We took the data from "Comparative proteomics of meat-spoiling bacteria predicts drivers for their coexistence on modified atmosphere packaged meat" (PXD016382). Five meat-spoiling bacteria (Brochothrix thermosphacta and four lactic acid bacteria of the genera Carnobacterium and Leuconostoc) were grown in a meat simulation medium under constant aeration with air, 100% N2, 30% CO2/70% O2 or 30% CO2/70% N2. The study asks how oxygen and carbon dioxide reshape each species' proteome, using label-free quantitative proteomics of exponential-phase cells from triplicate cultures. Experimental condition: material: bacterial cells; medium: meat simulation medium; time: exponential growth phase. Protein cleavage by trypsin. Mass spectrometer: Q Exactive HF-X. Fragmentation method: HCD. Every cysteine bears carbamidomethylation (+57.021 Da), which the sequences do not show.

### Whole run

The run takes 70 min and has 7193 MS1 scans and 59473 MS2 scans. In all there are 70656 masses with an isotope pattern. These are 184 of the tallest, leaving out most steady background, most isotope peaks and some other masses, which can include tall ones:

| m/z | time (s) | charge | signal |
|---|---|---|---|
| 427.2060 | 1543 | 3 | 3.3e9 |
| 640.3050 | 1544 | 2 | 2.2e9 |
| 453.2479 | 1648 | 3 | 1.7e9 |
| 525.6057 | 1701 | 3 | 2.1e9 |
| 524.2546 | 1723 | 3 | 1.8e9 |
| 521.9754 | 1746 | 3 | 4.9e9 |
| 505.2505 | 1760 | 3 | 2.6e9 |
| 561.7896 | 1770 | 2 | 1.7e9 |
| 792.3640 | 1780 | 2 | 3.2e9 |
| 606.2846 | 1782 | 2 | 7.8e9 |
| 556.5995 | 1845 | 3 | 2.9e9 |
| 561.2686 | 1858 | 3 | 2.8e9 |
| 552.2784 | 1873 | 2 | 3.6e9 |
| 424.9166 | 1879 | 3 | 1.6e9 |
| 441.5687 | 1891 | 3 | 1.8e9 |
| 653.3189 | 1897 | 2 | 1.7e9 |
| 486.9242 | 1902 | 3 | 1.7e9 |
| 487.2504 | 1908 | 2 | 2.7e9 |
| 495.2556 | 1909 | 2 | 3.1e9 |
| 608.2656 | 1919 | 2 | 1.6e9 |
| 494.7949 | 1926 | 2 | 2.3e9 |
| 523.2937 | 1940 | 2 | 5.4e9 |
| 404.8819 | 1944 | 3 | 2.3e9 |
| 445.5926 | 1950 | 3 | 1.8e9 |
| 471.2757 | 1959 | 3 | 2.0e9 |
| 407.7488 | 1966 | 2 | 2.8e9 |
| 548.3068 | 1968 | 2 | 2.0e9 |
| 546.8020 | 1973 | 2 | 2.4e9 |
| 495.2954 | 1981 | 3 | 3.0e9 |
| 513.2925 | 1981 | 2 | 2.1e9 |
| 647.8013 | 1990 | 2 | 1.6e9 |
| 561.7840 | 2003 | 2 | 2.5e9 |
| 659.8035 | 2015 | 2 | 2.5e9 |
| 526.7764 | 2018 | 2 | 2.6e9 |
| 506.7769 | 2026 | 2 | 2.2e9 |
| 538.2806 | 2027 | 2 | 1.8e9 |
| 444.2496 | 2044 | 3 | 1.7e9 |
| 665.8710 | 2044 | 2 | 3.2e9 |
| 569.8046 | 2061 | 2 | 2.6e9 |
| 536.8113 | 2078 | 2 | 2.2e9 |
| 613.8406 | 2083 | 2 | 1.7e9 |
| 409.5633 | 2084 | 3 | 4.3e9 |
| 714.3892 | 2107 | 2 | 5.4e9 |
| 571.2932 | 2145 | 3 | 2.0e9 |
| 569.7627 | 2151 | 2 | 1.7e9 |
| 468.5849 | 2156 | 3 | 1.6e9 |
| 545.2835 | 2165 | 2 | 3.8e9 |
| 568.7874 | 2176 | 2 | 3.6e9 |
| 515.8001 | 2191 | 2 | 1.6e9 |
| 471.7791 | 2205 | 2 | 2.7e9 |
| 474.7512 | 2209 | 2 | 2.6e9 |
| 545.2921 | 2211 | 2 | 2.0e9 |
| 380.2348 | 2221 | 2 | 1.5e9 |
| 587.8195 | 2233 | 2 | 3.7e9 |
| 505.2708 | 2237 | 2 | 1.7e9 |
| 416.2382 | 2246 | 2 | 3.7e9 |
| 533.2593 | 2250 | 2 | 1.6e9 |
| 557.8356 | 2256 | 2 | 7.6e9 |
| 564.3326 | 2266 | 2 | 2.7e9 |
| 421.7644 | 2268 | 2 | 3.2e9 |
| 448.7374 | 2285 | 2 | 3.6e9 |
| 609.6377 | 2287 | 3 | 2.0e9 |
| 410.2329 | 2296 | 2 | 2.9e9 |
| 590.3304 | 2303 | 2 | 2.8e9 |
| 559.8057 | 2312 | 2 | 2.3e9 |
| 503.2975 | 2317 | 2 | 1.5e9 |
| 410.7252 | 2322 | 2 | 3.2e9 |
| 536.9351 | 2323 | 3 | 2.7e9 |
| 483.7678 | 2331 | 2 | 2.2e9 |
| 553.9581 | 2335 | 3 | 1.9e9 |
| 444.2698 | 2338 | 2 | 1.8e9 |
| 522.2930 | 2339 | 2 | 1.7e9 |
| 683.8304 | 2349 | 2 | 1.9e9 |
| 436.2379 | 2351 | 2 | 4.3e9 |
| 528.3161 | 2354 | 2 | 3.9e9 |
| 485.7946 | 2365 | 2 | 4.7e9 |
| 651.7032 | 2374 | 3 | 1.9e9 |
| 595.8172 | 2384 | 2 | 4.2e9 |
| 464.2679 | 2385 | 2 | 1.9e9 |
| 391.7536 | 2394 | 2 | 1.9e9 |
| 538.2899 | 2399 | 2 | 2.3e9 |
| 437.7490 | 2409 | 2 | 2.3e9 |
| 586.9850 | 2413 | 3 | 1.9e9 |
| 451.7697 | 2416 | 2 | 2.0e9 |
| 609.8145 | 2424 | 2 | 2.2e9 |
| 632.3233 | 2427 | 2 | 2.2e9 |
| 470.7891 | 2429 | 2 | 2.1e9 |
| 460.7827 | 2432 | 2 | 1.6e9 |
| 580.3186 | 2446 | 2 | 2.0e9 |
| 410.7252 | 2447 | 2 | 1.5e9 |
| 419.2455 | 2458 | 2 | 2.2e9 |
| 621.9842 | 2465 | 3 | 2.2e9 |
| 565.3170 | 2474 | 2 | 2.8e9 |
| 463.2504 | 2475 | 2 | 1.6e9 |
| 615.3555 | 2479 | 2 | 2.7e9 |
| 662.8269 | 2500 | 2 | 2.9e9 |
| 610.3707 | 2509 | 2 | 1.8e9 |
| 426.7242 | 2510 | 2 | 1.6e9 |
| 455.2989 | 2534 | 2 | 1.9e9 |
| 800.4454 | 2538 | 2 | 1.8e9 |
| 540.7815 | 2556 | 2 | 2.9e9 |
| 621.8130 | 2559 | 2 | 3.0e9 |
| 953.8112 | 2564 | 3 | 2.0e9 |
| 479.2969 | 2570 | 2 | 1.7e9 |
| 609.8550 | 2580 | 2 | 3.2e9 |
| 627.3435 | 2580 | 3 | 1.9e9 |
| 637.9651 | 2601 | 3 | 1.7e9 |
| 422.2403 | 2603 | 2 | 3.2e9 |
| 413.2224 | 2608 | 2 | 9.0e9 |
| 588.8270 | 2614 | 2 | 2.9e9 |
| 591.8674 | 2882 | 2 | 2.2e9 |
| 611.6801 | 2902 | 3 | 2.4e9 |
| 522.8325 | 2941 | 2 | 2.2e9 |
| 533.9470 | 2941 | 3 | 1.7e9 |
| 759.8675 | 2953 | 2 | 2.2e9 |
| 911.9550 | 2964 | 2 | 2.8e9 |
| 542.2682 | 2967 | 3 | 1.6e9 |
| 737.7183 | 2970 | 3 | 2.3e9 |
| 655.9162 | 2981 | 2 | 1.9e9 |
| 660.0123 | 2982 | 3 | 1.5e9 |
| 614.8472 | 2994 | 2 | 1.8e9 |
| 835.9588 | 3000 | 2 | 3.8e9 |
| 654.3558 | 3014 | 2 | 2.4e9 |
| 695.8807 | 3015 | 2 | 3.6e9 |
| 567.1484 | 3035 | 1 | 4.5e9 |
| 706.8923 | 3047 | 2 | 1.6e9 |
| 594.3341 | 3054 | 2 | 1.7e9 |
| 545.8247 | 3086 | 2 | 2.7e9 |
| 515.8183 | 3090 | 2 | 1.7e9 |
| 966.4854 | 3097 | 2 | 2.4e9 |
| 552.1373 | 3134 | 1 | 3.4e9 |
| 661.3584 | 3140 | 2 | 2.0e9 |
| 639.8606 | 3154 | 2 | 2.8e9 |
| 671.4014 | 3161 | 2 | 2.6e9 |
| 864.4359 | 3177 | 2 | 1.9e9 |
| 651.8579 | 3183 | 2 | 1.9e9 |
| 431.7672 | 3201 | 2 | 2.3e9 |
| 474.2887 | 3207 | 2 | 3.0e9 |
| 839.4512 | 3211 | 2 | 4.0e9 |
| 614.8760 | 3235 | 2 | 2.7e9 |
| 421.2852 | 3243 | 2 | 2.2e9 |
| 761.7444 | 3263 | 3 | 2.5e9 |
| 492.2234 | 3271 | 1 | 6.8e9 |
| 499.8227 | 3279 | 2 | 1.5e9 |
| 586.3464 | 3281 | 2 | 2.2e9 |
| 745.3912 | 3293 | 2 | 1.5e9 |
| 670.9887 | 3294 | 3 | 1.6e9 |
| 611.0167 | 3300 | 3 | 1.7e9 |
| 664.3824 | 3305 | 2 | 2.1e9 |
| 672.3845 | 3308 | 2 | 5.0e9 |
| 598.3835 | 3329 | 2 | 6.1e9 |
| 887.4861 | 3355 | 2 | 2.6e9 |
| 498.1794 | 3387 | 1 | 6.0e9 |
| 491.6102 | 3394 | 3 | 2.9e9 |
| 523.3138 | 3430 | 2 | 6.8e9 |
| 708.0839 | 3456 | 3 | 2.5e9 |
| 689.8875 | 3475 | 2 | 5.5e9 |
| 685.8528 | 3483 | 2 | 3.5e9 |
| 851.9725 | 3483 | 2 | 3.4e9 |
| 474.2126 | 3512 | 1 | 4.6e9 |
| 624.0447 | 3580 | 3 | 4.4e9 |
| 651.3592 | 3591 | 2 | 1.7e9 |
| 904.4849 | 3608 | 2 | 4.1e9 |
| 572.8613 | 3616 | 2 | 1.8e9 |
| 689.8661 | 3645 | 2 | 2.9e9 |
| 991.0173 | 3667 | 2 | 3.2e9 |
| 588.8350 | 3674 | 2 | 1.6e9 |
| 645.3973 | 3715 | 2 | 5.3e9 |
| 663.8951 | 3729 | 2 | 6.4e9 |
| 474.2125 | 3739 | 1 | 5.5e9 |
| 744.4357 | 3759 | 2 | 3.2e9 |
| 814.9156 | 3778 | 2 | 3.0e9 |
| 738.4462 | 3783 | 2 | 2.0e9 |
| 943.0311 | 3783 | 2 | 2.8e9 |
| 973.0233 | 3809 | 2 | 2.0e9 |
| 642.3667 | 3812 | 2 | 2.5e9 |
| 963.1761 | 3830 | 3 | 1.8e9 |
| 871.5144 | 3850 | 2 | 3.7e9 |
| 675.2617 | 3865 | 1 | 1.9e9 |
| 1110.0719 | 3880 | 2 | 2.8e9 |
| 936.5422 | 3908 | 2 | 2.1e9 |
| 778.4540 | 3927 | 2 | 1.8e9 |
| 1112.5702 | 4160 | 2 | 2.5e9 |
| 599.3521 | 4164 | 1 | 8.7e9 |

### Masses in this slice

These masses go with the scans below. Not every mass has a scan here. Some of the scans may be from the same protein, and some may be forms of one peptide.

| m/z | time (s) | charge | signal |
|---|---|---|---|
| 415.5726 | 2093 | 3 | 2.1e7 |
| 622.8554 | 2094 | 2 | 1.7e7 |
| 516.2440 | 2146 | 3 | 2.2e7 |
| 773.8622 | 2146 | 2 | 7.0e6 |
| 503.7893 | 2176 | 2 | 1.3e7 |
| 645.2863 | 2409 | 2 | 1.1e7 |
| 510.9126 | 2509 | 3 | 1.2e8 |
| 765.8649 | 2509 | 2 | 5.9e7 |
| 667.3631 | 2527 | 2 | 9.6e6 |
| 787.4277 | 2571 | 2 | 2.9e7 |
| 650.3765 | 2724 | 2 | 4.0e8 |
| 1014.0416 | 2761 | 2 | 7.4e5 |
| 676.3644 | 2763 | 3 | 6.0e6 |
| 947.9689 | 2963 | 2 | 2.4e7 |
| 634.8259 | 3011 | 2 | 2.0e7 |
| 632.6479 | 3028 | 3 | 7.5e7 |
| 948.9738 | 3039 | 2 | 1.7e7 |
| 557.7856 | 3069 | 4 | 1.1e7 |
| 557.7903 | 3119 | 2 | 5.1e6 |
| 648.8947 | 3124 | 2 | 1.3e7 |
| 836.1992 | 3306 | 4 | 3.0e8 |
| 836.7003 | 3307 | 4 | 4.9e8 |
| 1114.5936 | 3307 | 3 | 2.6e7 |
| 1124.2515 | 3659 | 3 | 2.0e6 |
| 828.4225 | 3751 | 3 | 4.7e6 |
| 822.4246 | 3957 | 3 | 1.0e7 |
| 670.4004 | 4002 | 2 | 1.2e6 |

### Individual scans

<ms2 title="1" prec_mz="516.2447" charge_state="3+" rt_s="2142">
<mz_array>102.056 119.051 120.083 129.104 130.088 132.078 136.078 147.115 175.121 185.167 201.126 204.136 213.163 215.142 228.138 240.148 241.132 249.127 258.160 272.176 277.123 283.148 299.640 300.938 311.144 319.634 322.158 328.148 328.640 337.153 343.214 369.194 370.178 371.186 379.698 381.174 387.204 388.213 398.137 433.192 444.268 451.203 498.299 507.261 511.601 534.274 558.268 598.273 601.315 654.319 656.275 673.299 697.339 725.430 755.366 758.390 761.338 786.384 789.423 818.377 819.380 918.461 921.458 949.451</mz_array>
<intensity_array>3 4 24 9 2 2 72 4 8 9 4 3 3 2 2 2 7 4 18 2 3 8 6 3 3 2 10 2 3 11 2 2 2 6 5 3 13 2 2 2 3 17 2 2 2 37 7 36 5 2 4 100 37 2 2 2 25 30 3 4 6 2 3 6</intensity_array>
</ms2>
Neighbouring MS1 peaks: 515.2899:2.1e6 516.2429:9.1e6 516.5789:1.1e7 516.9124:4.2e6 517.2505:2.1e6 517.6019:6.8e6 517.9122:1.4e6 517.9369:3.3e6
Potential peptides:
1) TREGNDLYFEM(ox)R 0.99
Peaks accounted for: 102.056 is imm(E), 120.083 is imm(F), 136.078 is imm(Y), 175.121 is y1, 240.148 is b2-H2O, 241.132 is b2-NH3, 249.127 is internal-FE-CO, 258.160 is b2, 277.123 is internal-FE, 283.148 is internal-YF-CO, 299.640 is y4++, 311.144 is internal-YF, 322.158 is y2, 328.148 is b6-H2O++, 328.640 is b6-NH3++, 337.153 is b6++, 369.194 is b3-H2O, 370.178 is b3-NH3, 381.174 is y5++, 387.204 is b3, 433.192 is y3-H2O, 451.203 is y3, 534.274 is y4-CH4SO, 558.268 is b5, 598.273 is y4, 656.275 is b6-NH3, 673.299 is b6, 697.339 is y5-CH4SO, 758.390 is a7, 761.338 is y5, 786.384 is b7, 921.458 is a8, 949.451 is b8

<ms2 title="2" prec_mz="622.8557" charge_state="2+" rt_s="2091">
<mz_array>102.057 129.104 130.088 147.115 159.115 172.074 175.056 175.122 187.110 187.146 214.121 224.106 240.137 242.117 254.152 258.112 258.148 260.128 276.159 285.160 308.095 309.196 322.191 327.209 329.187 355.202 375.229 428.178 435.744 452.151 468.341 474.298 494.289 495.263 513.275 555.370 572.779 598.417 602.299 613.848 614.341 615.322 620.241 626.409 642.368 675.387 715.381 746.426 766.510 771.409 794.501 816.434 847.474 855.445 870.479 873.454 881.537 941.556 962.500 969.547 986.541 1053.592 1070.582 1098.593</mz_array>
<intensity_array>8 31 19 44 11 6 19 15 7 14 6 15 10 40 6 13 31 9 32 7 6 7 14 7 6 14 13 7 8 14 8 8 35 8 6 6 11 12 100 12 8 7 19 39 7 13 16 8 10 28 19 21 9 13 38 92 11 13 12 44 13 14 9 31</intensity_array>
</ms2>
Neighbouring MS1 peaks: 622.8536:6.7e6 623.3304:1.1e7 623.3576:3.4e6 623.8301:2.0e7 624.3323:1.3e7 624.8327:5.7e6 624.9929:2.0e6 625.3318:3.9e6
Potential peptides:
1) SVGRIEEVVEK 0.99
Peaks accounted for: 102.057 is imm(E), 129.104 is y1-H2O, 130.088 is y1-NH3, 147.115 is y1, 159.115 is a2, 187.110 is b2, 258.148 is y2-H2O, 276.159 is y2, 375.229 is y3, 435.744 is b8++, 474.298 is y4, 613.848 is precursor-H2O++, 614.341 is precursor-NH3++, 642.368 is b6, 771.409 is b7, 870.479 is b8, 941.556 is a9, 969.547 is b9, 1098.593 is b10

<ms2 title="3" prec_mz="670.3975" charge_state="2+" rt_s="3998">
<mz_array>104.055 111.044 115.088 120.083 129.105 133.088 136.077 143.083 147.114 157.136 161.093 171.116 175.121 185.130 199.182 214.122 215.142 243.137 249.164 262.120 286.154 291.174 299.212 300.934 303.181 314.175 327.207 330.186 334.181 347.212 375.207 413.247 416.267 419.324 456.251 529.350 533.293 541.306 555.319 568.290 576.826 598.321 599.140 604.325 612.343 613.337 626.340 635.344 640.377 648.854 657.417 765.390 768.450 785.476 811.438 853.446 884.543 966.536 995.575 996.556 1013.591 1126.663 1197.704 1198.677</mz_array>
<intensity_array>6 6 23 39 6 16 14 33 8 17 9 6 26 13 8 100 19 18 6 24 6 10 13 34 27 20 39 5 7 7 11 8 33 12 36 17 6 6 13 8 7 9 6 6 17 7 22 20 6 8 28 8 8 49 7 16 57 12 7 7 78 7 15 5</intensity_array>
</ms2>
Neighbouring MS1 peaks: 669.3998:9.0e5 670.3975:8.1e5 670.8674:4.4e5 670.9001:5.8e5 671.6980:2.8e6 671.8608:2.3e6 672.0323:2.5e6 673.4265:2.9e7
Potential peptides:
1) (carb)-VAIEVQQILQR 0.90
Peaks accounted for: 115.088 is a1, 143.083 is b1, 157.136 is internal-AI-CO, 175.121 is y1, 185.130 is internal-AI, 214.122 is b2, 215.142 is internal-IE-CO, 243.137 is internal-IE, 286.154 is y2-NH3, 299.212 is a3, 303.181 is y2, 314.175 is internal-AIE, 327.207 is b3, 413.247 is internal-AIEV, 416.267 is y3, 456.251 is b4, 529.350 is y4, 555.319 is b5, 640.377 is y5-NH3, 657.417 is y5, 768.450 is y6-NH3, 785.476 is y6, 811.438 is b7, 884.543 is y7, 995.575 is y8-H2O, 996.556 is y8-NH3, 1013.591 is y8, 1126.663 is y9, 1197.704 is y10

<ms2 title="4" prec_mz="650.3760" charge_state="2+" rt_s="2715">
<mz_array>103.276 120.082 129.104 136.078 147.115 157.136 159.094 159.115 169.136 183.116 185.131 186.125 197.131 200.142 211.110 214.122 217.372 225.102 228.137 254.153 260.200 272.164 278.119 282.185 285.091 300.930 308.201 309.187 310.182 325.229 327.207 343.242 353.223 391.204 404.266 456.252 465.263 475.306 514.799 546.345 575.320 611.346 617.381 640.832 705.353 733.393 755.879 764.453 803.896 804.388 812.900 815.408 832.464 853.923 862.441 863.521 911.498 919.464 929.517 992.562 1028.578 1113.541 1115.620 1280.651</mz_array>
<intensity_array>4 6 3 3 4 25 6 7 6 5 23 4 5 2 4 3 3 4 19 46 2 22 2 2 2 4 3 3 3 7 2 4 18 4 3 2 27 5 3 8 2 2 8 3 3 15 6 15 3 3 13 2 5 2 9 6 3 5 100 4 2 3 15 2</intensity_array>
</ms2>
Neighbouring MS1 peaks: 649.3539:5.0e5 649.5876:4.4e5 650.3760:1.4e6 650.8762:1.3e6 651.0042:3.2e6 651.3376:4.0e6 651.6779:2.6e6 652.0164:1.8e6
Potential peptides:
1) AISVPVGTETLGR 0.99
Peaks accounted for: 157.136 is a2, 169.136 is internal-VP-CO, 185.131 is b2, 197.131 is internal-VP, 254.153 is b3-H2O, 272.164 is b3, 353.223 is b4-H2O, 456.252 is y9-H2O++, 465.263 is y9++, 514.799 is y10++, 575.320 is y5, 733.393 is y7, 832.464 is y8, 929.517 is y9, 1028.578 is y10, 1115.620 is y11
Likely co-fragmented peptide: INVNTECQEVFAAATRK (3+, m/z 651.00): 147.115 is y1, 228.137 is b2, 327.207 is b3, 404.266 is y3, 475.306 is y4, 546.345 is y5, 617.381 is y6, 764.453 is y7, 863.521 is y8, 992.562 is y9, 1280.651 is y11

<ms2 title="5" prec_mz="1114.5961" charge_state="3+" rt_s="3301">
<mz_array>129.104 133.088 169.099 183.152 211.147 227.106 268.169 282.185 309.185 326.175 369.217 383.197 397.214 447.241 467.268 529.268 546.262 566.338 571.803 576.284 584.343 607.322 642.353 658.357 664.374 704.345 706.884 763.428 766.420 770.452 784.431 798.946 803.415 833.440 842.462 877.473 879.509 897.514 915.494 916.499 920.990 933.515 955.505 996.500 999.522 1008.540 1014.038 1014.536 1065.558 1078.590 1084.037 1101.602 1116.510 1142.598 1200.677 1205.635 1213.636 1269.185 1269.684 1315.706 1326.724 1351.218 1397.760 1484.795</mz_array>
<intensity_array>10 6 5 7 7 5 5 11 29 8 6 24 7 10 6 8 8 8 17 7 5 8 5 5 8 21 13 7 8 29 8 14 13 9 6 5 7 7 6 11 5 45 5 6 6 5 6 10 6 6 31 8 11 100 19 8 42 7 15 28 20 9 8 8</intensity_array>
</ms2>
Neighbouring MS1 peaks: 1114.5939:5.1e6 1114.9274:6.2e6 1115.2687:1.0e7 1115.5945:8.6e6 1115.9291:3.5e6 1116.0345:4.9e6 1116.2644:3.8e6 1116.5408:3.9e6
Potential peptides:
1) KLTEQGIYPAVDPLASSSSALAPEIVGAEHYK 0.99
Peaks accounted for: 129.104 is y1-H2O, 169.099 is internal-PA, 183.152 is internal-PL-CO, 211.147 is internal-PL, 227.106 is internal-PE, 268.169 is internal-PAV, 282.185 is internal-PLA, 326.175 is internal-DPL, 369.217 is internal-PLAS, 383.197 is internal-PAVD, 397.214 is internal-DPLA, 447.241 is y3, 571.803 is y10++, 576.284 is y4, 607.322 is y11++, 658.357 is b12++, 704.345 is y6, 706.884 is b13++, 763.428 is b14++, 770.452 is b7, 798.946 is b15++, 803.415 is y7, 842.462 is b16++, 877.473 is b17-NH3++, 916.499 is y8, 920.990 is b18-NH3++, 933.515 is b8, 999.522 is b20-H2O++, 1008.540 is b20++, 1014.038 is y20++, 1014.536 is y20++ iso1, 1101.602 is b10, 1142.598 is y10, 1200.677 is b11, 1213.636 is y11, 1315.706 is b12, 1326.724 is y12, 1397.760 is y13, 1484.795 is y14

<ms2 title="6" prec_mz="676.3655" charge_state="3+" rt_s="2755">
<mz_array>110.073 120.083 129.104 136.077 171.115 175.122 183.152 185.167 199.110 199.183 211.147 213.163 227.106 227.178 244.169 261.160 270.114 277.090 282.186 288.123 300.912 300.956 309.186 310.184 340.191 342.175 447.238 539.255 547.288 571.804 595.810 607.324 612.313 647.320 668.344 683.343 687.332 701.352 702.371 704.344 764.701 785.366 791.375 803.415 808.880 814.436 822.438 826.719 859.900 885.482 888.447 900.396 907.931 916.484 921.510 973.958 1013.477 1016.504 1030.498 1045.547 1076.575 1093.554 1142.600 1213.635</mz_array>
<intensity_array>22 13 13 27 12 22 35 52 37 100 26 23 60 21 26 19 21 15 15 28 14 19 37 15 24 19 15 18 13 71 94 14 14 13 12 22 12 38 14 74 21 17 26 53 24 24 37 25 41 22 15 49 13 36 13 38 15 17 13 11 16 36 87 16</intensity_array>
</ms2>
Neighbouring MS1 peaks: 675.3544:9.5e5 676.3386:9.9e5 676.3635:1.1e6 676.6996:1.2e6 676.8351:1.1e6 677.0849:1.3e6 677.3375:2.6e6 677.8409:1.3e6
Relative to scan 5, this peptide measures about 1314.69 Da lighter. Recurring here: that scan's y3, y6, y7, y10, y10++, y11 and y11++.
Potential peptides:
1) PLASSSSALAPEIVGAEHYK 0.99
Peaks accounted for: 110.073 is imm(H), 129.104 is y1-H2O, 136.077 is imm(Y), 183.152 is a2, 211.147 is b2, 282.186 is b3, 310.184 is y2, 340.191 is internal-PEI, 447.238 is y3, 571.804 is y10++, 607.324 is y11++, 612.313 is b7-H2O, 647.320 is y5, 683.343 is b8-H2O, 701.352 is b8, 704.344 is y6, 803.415 is y7, 814.436 is b9, 885.482 is b10, 1045.547 is y9, 1093.554 is b12-H2O, 1142.600 is y10, 1213.635 is y11

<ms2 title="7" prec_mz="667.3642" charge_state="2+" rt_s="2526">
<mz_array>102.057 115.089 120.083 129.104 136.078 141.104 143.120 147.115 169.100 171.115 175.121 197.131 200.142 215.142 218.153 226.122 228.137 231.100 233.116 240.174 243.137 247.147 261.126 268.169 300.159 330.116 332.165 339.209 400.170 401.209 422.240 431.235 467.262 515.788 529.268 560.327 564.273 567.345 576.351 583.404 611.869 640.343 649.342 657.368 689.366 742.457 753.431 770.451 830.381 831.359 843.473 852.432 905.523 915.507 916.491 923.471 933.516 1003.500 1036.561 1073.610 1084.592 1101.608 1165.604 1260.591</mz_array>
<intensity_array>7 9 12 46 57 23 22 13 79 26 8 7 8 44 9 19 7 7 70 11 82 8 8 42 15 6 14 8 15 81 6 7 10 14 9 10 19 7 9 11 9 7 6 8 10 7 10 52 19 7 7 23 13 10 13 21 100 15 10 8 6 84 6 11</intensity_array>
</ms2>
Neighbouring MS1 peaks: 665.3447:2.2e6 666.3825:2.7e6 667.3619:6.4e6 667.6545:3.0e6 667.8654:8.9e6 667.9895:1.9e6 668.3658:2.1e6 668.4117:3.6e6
Compared with scan 5, the neutral mass is about 2008.05 Da lighter. Recurring here: scan 5's b7, b8 and b10.
Potential peptides:
1) KLTEQGIYPAVD 0.90
Peaks accounted for: 102.057 is imm(E), 136.078 is imm(Y), 233.116 is y2, 268.169 is internal-PAV, 332.165 is internal-YPA, 401.209 is y4, 431.235 is internal-GIYP, 467.262 is b8++, 515.788 is b9++, 564.273 is y5, 640.343 is b6-NH3, 657.368 is b6, 742.457 is a7, 753.431 is b7-NH3, 770.451 is b7, 905.523 is a8, 915.507 is b8-H2O, 916.491 is b8-NH3, 933.516 is b8, 1073.610 is a10, 1101.608 is b10

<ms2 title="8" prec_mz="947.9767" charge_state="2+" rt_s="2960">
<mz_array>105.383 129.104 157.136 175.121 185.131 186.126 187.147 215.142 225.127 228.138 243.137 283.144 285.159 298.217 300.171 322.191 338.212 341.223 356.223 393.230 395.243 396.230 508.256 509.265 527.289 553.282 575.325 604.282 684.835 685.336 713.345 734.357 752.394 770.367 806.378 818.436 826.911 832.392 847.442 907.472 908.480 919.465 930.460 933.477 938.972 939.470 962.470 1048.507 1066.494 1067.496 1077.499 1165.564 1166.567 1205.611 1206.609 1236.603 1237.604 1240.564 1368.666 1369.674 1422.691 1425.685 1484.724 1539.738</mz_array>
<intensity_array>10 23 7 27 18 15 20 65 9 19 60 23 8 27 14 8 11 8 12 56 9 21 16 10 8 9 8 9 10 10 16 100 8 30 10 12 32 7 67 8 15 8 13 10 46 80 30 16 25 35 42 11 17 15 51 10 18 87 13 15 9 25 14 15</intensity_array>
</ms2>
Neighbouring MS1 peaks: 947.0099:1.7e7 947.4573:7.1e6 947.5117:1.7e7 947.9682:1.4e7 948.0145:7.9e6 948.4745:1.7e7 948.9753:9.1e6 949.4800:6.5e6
Potential peptides:
1) EILNGKYDDLPEDAFR 0.99
Peaks accounted for: 175.121 is y1, 186.126 is internal-GK, 215.142 is a2, 225.127 is b2-H2O, 228.138 is internal-LN, 243.137 is b2, 285.159 is internal-LNG, 300.171 is internal-NGK, 322.191 is y2, 338.212 is b3-H2O, 341.223 is internal-ILN, 356.223 is b3, 393.230 is y3, 508.256 is y4, 527.289 is b5, 684.835 is y11++, 685.336 is y11++ iso1, 713.345 is y12++, 734.357 is y6, 770.367 is y13++, 826.911 is y14++, 847.442 is y7, 933.477 is b8, 938.972 is precursor-H2O++, 939.470 is precursor-NH3++, 962.470 is y8, 1048.507 is b9, 1077.499 is y9, 1240.564 is y10, 1368.666 is y11, 1369.674 is b12-H2O, 1425.685 is y12, 1539.738 is y13
Likely co-fragmented peptide: AIILNYPSNPTGVTYNR (2+, m/z 947.01): 185.131 is b2, 298.217 is b3, 553.282 is y4, 907.472 is y8, 1205.611 is y11

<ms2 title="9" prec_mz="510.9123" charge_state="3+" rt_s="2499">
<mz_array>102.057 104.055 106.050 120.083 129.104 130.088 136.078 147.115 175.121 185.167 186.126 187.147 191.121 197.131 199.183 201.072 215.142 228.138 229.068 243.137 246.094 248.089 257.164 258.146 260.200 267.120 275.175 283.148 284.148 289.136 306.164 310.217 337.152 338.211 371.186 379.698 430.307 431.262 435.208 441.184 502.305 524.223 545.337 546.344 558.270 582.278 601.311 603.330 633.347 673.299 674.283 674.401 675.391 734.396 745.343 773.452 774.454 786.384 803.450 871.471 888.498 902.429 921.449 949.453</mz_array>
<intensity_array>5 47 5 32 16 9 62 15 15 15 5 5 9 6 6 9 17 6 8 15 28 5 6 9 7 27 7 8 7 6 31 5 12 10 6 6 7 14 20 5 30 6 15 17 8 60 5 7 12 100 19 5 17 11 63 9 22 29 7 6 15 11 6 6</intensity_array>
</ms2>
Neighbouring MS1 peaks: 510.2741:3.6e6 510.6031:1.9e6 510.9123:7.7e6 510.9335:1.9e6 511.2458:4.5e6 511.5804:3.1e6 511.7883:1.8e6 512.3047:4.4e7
Compared with scan 1, this peptide measures about 16.00 Da lighter. Shared peaks include that scan's b5, b6, b6++, b7, b8 and y1. Shifted by that mass: scan 1's y2 to 306.164, y3 to 435.208, y4 to 582.278, y5 to 745.343.
Potential peptides:
1) TREGNDLYFEMR 0.99
Peaks accounted for: 102.057 is imm(E), 104.055 is imm(M), 120.083 is imm(F), 136.078 is imm(Y), 175.121 is y1, 289.136 is y2-NH3, 306.164 is y2, 337.152 is b6++, 435.208 is y3, 558.270 is b5, 582.278 is y4, 673.299 is b6, 745.343 is y5, 786.384 is b7, 921.449 is a8, 949.453 is b8

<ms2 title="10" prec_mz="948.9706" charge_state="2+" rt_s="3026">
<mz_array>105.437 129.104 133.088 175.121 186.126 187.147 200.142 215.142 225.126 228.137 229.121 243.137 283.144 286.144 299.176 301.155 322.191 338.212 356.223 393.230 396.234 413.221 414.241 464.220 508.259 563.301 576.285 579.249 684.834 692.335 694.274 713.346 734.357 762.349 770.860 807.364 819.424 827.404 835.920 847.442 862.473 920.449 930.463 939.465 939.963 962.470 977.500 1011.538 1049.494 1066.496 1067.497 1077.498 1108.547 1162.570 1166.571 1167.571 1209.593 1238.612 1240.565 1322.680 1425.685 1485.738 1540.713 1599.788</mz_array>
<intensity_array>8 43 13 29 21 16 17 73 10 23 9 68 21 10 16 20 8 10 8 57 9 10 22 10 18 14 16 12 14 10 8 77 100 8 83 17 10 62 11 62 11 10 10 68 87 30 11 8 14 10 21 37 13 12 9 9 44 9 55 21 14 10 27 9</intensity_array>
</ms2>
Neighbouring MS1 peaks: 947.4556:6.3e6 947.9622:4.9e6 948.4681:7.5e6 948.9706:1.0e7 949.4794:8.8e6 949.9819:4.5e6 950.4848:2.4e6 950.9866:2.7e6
Potential peptides:
1) EILN(deam)GKYDDLPEDAFR picked at isotope +1 0.90
Peaks accounted for: 175.121 is y1, 186.126 is internal-GK, 215.142 is a2, 225.126 is b2-H2O, 229.121 is internal-LN(deam), 243.137 is b2, 286.144 is internal-LN(deam)G, 301.155 is internal-N(deam)GK, 322.191 is y2, 338.212 is b3-H2O, 356.223 is b3, 393.230 is y3, 414.241 is internal-LN(deam)GK, 464.220 is internal-N(deam)GKY, 508.259 is y4, 684.834 is y11++, 713.346 is y12++, 734.357 is y6, 762.349 is y13-NH3++, 770.860 is y13++, 827.404 is y14++, 847.442 is y7, 939.465 is precursor-H2O++, 939.963 is precursor-NH3++, 962.470 is y8, 1049.494 is b9, 1077.498 is y9, 1162.570 is b10, 1240.565 is y10, 1425.685 is y12, 1540.713 is y13

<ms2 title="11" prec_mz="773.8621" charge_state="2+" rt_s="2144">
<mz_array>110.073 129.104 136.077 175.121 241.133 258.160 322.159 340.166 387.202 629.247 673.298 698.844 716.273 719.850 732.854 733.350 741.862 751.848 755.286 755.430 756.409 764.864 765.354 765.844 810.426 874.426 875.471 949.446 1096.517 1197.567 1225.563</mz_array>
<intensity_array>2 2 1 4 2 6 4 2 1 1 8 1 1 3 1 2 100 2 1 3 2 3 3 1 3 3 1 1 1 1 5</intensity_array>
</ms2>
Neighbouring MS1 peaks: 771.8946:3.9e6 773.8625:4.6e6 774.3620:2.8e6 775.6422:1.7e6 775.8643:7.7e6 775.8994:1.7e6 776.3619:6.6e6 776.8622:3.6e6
The same neutral mass as scan 1, in a different charge state and at about the same time. The peaks in common include that scan's b2, b3, b6, b8, y1 and y2.
Potential peptides:
1) TREGNDLYFEM(ox)R 0.99
Peaks accounted for: 136.077 is imm(Y), 175.121 is y1, 241.133 is b2-NH3, 258.160 is b2, 322.159 is y2, 387.202 is b3, 673.298 is b6, 741.862 is precursor-CH4SO++, 764.864 is precursor-H2O++, 765.354 is precursor-NH3++, 810.426 is y6-CH4SO, 874.426 is y6, 949.446 is b8, 1096.517 is b9, 1197.567 is a10, 1225.563 is b10

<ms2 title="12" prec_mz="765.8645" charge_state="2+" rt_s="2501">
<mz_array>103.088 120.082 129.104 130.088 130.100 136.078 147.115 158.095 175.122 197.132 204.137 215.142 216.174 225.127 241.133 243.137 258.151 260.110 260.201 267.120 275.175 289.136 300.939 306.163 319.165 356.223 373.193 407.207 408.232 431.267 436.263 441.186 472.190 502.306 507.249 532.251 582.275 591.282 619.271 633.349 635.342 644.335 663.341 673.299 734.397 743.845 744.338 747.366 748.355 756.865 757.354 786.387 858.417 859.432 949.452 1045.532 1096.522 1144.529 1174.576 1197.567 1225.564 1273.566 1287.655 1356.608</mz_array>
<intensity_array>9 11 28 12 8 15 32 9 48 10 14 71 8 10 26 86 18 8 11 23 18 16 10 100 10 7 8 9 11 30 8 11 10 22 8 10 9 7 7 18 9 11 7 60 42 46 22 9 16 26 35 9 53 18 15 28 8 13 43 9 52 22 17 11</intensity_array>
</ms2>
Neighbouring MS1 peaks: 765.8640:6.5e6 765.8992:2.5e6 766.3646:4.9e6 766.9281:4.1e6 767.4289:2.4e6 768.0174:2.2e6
The same neutral mass as scan 9, in a different charge state and at about the same time. Recurring here: that scan's b6, b7, b8, y1, y2 and y4.
Potential peptides:
1) TREGNDLYFEMR 0.99
Peaks accounted for: 120.082 is imm(F), 136.078 is imm(Y), 158.095 is y1-NH3, 175.122 is y1, 241.133 is b2-NH3, 289.136 is y2-NH3, 306.163 is y2, 582.275 is y4, 673.299 is b6, 756.865 is precursor-H2O++, 757.354 is precursor-NH3++, 786.387 is b7, 858.417 is y6, 949.452 is b8, 1096.522 is b9, 1144.529 is y9, 1197.567 is a10, 1225.564 is b10, 1273.566 is y10, 1356.608 is b11

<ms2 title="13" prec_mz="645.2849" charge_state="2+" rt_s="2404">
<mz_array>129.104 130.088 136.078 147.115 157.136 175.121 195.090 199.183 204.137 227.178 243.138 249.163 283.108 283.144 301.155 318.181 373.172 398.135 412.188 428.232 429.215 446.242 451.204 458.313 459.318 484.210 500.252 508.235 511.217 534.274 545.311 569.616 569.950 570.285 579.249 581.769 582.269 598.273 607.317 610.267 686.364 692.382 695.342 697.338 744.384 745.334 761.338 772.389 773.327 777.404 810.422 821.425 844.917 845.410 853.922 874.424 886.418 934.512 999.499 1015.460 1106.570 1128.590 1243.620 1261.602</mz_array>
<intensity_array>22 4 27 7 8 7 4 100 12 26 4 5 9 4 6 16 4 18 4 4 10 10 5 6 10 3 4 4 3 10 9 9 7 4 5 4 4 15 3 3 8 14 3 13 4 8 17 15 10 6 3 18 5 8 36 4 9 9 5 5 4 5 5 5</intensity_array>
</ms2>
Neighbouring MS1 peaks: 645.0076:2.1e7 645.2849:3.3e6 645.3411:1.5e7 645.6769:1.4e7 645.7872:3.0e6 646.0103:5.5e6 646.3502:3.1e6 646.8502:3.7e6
Relative to scan 1, the neutral mass is about 257.16 Da lighter. Shared peaks include scan 1's y1, y3, y4 and y5.
Potential peptides:
1) EGNDLYFEM(ox)R 0.99
Peaks accounted for: 136.078 is imm(Y), 175.121 is y1, 283.108 is b3-H2O, 398.135 is b4-H2O, 451.204 is y3, 511.217 is b5-H2O, 534.274 is y4-CH4SO, 598.273 is y4, 697.338 is y5-CH4SO, 761.338 is y5, 810.422 is y6-CH4SO, 874.424 is y6
Likely co-fragmented peptide: LIYGDKDGHIEFVQNGK (3+, m/z 645.01): 147.115 is y1, 204.137 is y2, 227.178 is b2, 318.181 is y3, 446.242 is y4, 545.311 is y5, 692.382 is y6, 821.425 is y7, 934.512 is y8, 999.499 is b9, 1128.590 is y10, 1243.620 is y11

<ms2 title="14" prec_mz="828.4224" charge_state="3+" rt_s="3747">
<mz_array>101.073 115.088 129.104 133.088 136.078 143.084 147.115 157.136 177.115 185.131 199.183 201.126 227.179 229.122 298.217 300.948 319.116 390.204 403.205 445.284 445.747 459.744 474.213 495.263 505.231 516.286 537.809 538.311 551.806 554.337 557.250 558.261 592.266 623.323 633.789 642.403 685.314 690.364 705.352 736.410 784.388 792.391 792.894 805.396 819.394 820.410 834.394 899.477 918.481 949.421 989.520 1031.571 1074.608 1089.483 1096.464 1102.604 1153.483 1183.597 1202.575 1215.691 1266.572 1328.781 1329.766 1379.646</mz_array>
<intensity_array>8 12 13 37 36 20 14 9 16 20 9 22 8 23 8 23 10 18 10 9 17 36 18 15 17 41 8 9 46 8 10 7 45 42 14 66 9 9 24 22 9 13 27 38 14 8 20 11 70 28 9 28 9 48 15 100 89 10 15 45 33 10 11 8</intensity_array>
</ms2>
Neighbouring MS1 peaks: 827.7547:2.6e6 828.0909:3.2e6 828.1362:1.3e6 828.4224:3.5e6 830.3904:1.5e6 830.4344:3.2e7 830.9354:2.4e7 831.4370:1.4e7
Potential peptides:
1) YRELQDIIAILGM(ox)DELSDNEK picked at isotope +2 0.99
Peaks accounted for: 101.073 is imm(Q), 129.104 is y1-H2O, 136.078 is imm(Y), 147.115 is y1, 157.136 is internal-IA-CO, 185.131 is internal-IA, 199.183 is internal-II-CO, 201.126 is internal-LS, 227.179 is internal-II, 229.122 is internal-DI, 298.217 is internal-IIA, 390.204 is y3, 403.205 is b6++, 459.744 is b7++, 505.231 is y4, 516.286 is b8++, 551.806 is b9++, 592.266 is y5, 633.789 is y11++, 690.364 is b5, 705.352 is y6, 805.396 is b6, 834.394 is y7, 918.481 is b7, 949.421 is y8, 1031.571 is b8, 1074.608 is a9, 1089.483 is y10-CH4SO, 1096.464 is y9, 1102.604 is b9, 1153.483 is y10, 1202.575 is y11-CH4SO, 1215.691 is b10, 1266.572 is y11, 1328.781 is b11, 1379.646 is y12

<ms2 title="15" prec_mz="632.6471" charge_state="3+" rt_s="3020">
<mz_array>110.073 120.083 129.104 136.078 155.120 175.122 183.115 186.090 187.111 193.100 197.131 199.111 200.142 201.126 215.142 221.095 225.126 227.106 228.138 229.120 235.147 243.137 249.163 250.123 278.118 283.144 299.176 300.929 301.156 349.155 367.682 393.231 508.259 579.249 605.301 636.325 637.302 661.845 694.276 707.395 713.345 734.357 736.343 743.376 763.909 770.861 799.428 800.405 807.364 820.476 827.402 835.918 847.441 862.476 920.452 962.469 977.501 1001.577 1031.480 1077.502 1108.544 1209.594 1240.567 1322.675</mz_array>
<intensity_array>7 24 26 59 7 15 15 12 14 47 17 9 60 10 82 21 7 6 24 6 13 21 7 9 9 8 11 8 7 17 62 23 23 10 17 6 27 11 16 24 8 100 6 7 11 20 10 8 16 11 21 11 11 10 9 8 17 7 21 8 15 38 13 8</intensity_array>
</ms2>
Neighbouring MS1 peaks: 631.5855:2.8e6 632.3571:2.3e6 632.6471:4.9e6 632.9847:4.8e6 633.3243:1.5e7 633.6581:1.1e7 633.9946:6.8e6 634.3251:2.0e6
Compared with scan 8, this peptide measures about 0.98 Da heavier. The peaks in common include that scan's y3, y4, y6, y7, y8, y9, y10 and y12++. Shifted by that mass, divided by the ion's charge: that scan's y13++ to 770.861, y14++ to 827.402.
Potential peptides:
1) EILN(deam)GKYDDLPEDAFR 0.99
Peaks accounted for: 120.083 is imm(F), 136.078 is imm(Y), 175.122 is y1, 199.111 is internal-PE-CO, 201.126 is internal-LN(deam)-CO, 215.142 is a2, 225.126 is b2-H2O, 227.106 is internal-PE, 229.120 is internal-LN(deam), 243.137 is b2, 301.156 is internal-N(deam)GK, 367.682 is y6++, 393.231 is y3, 508.259 is y4, 637.302 is y5, 713.345 is y12++, 734.357 is y6, 770.861 is y13++, 827.402 is y14++, 847.441 is y7, 962.469 is y8, 1031.480 is b9-H2O, 1077.502 is y9, 1240.567 is y10

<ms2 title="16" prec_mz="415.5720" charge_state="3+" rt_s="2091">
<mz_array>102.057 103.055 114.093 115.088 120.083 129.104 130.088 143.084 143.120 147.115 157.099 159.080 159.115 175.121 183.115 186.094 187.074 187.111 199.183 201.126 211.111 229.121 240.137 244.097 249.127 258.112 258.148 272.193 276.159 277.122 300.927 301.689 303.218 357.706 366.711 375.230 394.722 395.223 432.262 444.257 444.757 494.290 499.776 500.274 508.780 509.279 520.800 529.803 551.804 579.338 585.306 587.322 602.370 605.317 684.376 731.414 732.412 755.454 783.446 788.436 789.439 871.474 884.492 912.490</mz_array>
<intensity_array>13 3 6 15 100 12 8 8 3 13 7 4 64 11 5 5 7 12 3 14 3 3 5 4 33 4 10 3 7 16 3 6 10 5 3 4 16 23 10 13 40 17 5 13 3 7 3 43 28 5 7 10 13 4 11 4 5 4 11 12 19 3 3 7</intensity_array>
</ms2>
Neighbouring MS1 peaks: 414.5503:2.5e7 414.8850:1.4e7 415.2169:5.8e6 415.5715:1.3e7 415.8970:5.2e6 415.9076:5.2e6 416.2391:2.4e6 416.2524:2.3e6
Same neutral mass as scan 2, at another charge and at about the same time. Shared peaks include that scan's b2, y1, y2 and y3.
Potential peptides:
1) SVGRIEEVVEK 0.99
Peaks accounted for: 102.057 is imm(E), 129.104 is y1-H2O, 130.088 is y1-NH3, 147.115 is y1, 159.115 is a2, 187.111 is b2, 258.148 is y2-H2O, 276.159 is y2, 375.230 is y3, 520.800 is y9-H2O++, 529.803 is y9++, 579.338 is y10++

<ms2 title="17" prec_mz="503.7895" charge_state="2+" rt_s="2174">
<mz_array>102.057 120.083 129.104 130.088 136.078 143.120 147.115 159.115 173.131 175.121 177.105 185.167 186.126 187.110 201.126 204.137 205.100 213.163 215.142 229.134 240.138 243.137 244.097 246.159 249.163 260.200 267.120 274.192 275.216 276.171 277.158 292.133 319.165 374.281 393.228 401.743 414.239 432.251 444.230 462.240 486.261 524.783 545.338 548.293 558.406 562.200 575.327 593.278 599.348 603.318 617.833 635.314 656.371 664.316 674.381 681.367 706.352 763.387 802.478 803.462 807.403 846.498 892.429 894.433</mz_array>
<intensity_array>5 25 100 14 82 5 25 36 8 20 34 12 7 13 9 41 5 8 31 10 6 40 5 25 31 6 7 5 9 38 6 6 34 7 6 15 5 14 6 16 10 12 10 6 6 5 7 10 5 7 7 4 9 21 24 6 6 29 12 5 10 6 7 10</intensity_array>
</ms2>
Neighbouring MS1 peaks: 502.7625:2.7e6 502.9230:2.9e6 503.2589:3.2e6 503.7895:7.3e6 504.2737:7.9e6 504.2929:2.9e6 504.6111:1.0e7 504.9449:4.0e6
Potential peptides:
1) GFKEILN(deam)GK 0.99
Peaks accounted for: 102.057 is imm(E), 120.083 is imm(F), 129.104 is y1-H2O, 130.088 is y1-NH3, 147.115 is y1, 177.105 is a2, 186.126 is y2-H2O, 187.110 is y2-NH3, 204.137 is y2, 205.100 is b2, 319.165 is y3, 393.228 is y7-NH3++, 401.743 is y7++, 414.239 is y4-H2O, 432.251 is y4, 444.230 is b4-H2O, 462.240 is b4, 545.338 is y5, 575.327 is b5, 656.371 is y6-H2O, 674.381 is y6, 802.478 is y7

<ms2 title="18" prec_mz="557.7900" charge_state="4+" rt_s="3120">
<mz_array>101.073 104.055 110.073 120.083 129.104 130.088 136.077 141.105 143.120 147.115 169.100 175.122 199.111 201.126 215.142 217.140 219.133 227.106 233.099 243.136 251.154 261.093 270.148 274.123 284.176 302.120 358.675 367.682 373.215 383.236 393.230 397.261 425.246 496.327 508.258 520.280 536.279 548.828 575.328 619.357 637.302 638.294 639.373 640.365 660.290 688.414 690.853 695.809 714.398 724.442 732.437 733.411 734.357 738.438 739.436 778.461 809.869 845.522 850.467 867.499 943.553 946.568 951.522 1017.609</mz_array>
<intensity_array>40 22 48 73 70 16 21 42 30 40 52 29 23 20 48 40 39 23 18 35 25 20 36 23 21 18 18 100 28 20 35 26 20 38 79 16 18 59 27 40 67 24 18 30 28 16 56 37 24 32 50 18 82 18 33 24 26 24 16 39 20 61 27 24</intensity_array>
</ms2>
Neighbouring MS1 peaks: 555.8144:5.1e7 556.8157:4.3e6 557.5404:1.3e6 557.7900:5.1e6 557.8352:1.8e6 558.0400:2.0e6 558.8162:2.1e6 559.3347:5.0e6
Potential peptides:
1) GFKEILNGKYDDLPEDAFR picked at isotope +1 0.90
Peaks accounted for: 120.083 is imm(F), 136.077 is imm(Y), 175.122 is y1, 358.675 is y6-H2O++, 367.682 is y6++, 393.230 is y3, 508.258 is y4, 575.328 is b5, 637.302 is y5, 688.414 is b6, 690.853 is b12++, 734.357 is y6

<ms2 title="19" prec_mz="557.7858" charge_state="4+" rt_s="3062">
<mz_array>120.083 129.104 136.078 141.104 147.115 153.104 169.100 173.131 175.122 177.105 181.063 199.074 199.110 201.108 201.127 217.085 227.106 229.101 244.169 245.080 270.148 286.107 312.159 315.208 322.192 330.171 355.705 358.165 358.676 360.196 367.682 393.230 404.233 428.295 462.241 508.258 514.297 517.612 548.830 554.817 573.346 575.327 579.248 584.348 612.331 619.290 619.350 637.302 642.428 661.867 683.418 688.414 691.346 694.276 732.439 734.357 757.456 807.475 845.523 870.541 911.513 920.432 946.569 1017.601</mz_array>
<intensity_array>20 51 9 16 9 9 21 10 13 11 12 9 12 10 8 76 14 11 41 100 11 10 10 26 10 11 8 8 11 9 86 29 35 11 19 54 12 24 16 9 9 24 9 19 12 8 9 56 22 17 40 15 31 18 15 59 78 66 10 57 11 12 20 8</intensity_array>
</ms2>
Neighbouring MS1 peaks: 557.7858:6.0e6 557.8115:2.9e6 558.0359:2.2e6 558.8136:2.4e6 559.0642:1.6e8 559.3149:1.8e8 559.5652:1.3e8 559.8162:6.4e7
Relative to scan 15, this peptide measures about 332.19 Da heavier. Recurring here: that scan's y1, y3, y4, y5, y6 and y6++. Moved by the same mass: that scan's b2 to 575.327 (b5 here).
Potential peptides:
1) GFKEILN(deam)GKYDDLPEDAFR 0.85
Peaks accounted for: 120.083 is imm(F), 136.078 is imm(Y), 175.122 is y1, 177.105 is a2, 322.192 is y2, 358.676 is y6-H2O++, 367.682 is y6++, 393.230 is y3, 462.241 is b4, 508.258 is y4, 575.327 is b5, 619.290 is y5-H2O, 637.302 is y5, 688.414 is b6, 691.346 is b12++, 734.357 is y6

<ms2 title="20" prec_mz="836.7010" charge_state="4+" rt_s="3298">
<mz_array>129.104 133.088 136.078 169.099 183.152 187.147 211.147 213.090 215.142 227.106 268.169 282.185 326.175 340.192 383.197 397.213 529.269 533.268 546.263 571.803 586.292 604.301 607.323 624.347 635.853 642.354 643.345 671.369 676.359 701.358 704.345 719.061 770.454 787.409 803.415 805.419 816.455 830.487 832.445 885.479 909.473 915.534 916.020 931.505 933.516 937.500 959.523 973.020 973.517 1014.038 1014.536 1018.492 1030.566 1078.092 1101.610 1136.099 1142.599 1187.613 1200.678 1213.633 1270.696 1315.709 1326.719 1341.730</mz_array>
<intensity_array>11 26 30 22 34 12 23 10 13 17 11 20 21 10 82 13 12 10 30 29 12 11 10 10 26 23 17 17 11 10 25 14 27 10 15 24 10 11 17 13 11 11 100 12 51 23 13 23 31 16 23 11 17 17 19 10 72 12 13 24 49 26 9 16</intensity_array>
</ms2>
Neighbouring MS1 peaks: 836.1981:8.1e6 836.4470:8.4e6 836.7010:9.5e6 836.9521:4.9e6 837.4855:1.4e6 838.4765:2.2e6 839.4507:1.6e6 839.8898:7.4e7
Potential peptides:
1) KLTEQGIYPAVDPLASSSSALAPEIVGAEHYK picked at isotope +2 0.90
Peaks accounted for: 129.104 is y1-H2O, 136.078 is imm(Y), 268.169 is internal-PAV, 282.185 is internal-PLA, 326.175 is internal-DPL, 340.192 is internal-PEI, 383.197 is internal-PAVD, 397.213 is internal-DPLA, 571.803 is y10++, 607.323 is y11++, 676.359 is y20+++, 704.345 is y6, 770.454 is b7, 803.415 is y7, 933.516 is b8, 973.020 is b19++, 973.517 is b19++ iso1, 1014.038 is y20++, 1014.536 is y20++ iso1, 1030.566 is b9, 1101.610 is b10, 1142.599 is y10, 1200.678 is b11, 1213.633 is y11, 1315.709 is b12, 1326.719 is y12

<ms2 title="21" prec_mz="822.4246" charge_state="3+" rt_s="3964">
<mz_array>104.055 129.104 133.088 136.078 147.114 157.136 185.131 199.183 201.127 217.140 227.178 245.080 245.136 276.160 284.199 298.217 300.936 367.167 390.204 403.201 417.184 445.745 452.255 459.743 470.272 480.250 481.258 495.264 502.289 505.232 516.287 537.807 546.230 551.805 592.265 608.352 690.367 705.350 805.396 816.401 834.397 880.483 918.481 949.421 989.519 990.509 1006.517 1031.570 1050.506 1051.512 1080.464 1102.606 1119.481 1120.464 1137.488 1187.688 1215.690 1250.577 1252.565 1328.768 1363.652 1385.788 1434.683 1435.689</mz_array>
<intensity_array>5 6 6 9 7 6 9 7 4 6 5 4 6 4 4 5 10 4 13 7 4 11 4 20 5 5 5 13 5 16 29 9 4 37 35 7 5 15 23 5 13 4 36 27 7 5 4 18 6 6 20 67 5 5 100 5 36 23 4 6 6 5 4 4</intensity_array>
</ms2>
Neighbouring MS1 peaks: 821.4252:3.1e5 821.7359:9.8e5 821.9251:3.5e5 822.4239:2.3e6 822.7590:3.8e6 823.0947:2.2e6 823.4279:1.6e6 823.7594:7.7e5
Potential peptides:
1) YRELQDIIAILGMDELSDNEK 0.99
Peaks accounted for: 104.055 is imm(M), 129.104 is y1-H2O, 136.078 is imm(Y), 147.114 is y1, 157.136 is internal-IA-CO, 185.131 is internal-IA, 199.183 is internal-II-CO, 201.127 is internal-LS, 227.178 is internal-II, 245.080 is internal-DE, 276.160 is y2, 284.199 is internal-ILG, 298.217 is internal-IIA, 390.204 is y3, 403.201 is b6++, 417.184 is internal-LGMD, 459.743 is b7++, 505.232 is y4, 516.287 is b8++, 551.805 is b9++, 592.265 is y5, 608.352 is b10++, 690.367 is b5, 705.350 is y6, 805.396 is b6, 834.397 is y7, 918.481 is b7, 949.421 is y8, 1031.570 is b8, 1080.464 is y9, 1102.606 is b9, 1119.481 is y10-H2O, 1120.464 is y10-NH3, 1137.488 is y10, 1187.688 is a10, 1215.690 is b10, 1250.577 is y11, 1328.768 is b11, 1363.652 is y12, 1385.788 is b12

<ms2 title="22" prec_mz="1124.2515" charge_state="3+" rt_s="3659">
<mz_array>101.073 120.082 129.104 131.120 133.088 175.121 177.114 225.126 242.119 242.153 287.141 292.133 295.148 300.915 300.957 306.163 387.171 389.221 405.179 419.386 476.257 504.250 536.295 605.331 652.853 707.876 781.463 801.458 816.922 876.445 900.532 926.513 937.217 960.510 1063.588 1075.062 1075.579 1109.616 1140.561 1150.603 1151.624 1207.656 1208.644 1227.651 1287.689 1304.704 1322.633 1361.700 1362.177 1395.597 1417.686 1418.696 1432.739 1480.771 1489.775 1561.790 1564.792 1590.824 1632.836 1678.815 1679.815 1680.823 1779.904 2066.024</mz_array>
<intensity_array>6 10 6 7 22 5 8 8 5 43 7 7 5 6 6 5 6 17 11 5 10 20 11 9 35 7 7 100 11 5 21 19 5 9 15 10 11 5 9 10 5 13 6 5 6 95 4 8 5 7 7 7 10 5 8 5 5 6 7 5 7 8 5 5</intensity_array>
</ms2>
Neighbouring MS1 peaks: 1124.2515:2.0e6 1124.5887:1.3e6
Potential peptides:
1) IQFFLSQNFHVAEAFTGQPGSYVPVSETIR picked at isotope +1 0.99
Peaks accounted for: 101.073 is imm(Q), 120.082 is imm(F), 175.121 is y1, 225.126 is b2-NH3, 242.153 is b2, 295.148 is internal-FF, 389.221 is b3, 405.179 is internal-PGSY, 476.257 is internal-FLSQ, 504.250 is internal-PGSYV, 536.295 is b4, 605.331 is y5, 652.853 is y12++, 707.876 is b12-H2O++, 801.458 is y7, 816.922 is b14++, 900.532 is y8, 960.510 is b8-H2O, 1063.588 is y9, 1150.603 is y10, 1207.656 is y11, 1287.689 is y12-NH3, 1304.704 is y12, 1361.700 is b11, 1432.739 is b12, 1489.775 is y14, 1561.790 is b13, 1564.792 is y28++, 1590.824 is y15, 1632.836 is b14, 1779.904 is b15, 2066.024 is b18

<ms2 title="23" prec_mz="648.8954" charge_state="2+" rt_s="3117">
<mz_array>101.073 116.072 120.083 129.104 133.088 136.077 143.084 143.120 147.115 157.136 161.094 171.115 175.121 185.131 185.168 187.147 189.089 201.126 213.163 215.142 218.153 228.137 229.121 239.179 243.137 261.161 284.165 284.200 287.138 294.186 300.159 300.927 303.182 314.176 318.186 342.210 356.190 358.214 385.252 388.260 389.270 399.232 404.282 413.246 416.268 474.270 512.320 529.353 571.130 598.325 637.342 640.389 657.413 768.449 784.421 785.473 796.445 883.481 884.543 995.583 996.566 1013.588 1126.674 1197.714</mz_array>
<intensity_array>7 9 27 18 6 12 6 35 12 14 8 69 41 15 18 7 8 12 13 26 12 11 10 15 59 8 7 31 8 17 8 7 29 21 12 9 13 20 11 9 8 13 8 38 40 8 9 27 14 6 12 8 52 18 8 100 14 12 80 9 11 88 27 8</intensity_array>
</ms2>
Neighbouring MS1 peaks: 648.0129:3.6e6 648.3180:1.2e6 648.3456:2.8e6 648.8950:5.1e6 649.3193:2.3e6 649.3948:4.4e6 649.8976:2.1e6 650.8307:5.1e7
Against scan 3, this peptide measures about 43.00 Da lighter. The peaks in common include that scan's y3, y4, y5, y6, y7, y8, y9 and y10. Moved by the same mass: that scan's b2 to 171.115, b3 to 284.200, b4 to 413.246, b5 to 512.320.
Potential peptides:
1) VAIEVQQILQR 0.99
Peaks accounted for: 101.073 is imm(Q), 143.120 is a2, 157.136 is internal-AI-CO, 171.115 is b2, 175.121 is y1, 185.131 is internal-AI, 201.126 is internal-EV-CO, 215.142 is internal-IE-CO, 228.137 is internal-VQ, 229.121 is internal-EV, 243.137 is internal-IE, 284.200 is b3, 303.182 is y2, 314.176 is internal-AIE, 385.252 is a4, 413.246 is b4, 416.268 is y3, 512.320 is b5, 529.353 is y4, 640.389 is y5-NH3, 657.413 is y5, 768.449 is y6-NH3, 785.473 is y6, 884.543 is y7, 995.583 is y8-H2O, 996.566 is y8-NH3, 1013.588 is y8, 1126.674 is y9, 1197.714 is y10

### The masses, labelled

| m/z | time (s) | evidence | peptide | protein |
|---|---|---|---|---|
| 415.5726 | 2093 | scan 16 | SVGRIEEVVEK | atpD |
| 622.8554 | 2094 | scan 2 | SVGRIEEVVEK | atpD |
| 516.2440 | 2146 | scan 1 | TREGNDLYFEM(ox)R | atpD |
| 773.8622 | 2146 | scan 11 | TREGNDLYFEM(ox)R | atpD |
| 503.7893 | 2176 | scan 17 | GFKEILN(deam)GK | atpD |
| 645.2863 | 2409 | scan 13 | EGNDLYFEM(ox)R | atpD |
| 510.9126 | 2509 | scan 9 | TREGNDLYFEMR | atpD |
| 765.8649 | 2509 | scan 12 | TREGNDLYFEMR | atpD |
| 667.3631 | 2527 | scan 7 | KLTEQGIYPAVD | atpD |
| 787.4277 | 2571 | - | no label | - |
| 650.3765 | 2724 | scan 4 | AISVPVGTETLGR | atpD |
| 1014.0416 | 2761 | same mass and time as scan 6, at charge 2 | PLASSSSALAPEIVGAEHYK | atpD |
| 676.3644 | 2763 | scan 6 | PLASSSSALAPEIVGAEHYK | atpD |
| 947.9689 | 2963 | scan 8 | EILNGKYDDLPEDAFR | atpD |
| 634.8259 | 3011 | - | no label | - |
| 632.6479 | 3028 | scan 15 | EILN(deam)GKYDDLPEDAFR | atpD |
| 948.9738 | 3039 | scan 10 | EILN(deam)GKYDDLPEDAFR picked at isotope +1 | atpD |
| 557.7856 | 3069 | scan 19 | GFKEILN(deam)GKYDDLPEDAFR | atpD |
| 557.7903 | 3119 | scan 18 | GFKEILNGKYDDLPEDAFR picked at isotope +1 | atpD |
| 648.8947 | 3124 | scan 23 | VAIEVQQILQR | atpD |
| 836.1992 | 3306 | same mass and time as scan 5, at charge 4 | KLTEQGIYPAVDPLASSSSALAPEIVGAEHYK | atpD |
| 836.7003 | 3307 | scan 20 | KLTEQGIYPAVDPLASSSSALAPEIVGAEHYK picked at isotope +2 | atpD |
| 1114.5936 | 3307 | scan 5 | KLTEQGIYPAVDPLASSSSALAPEIVGAEHYK | atpD |
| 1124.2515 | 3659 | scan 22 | IQFFLSQNFHVAEAFTGQPGSYVPVSETIR picked at isotope +1 | atpD |
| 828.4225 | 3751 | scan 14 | YRELQDIIAILGM(ox)DELSDNEK picked at isotope +2 | atpD |
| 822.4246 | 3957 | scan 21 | YRELQDIIAILGMDELSDNEK | atpD |
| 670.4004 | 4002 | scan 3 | (carb)-VAIEVQQILQR | atpD |

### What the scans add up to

- Scans 1, 2, 3, 4, 5, 6, 7, 8, 9, 10, 11, 12, 13, 14, 15, 16, 17, 18, 19, 20, 21, 22 and 23: 13 peptides of ATP synthase subunit beta (atpD, A0A2R7ZYJ6). These scans cover residues 86-98, 196-207, 338-401 and 410-469 of its 475 residues.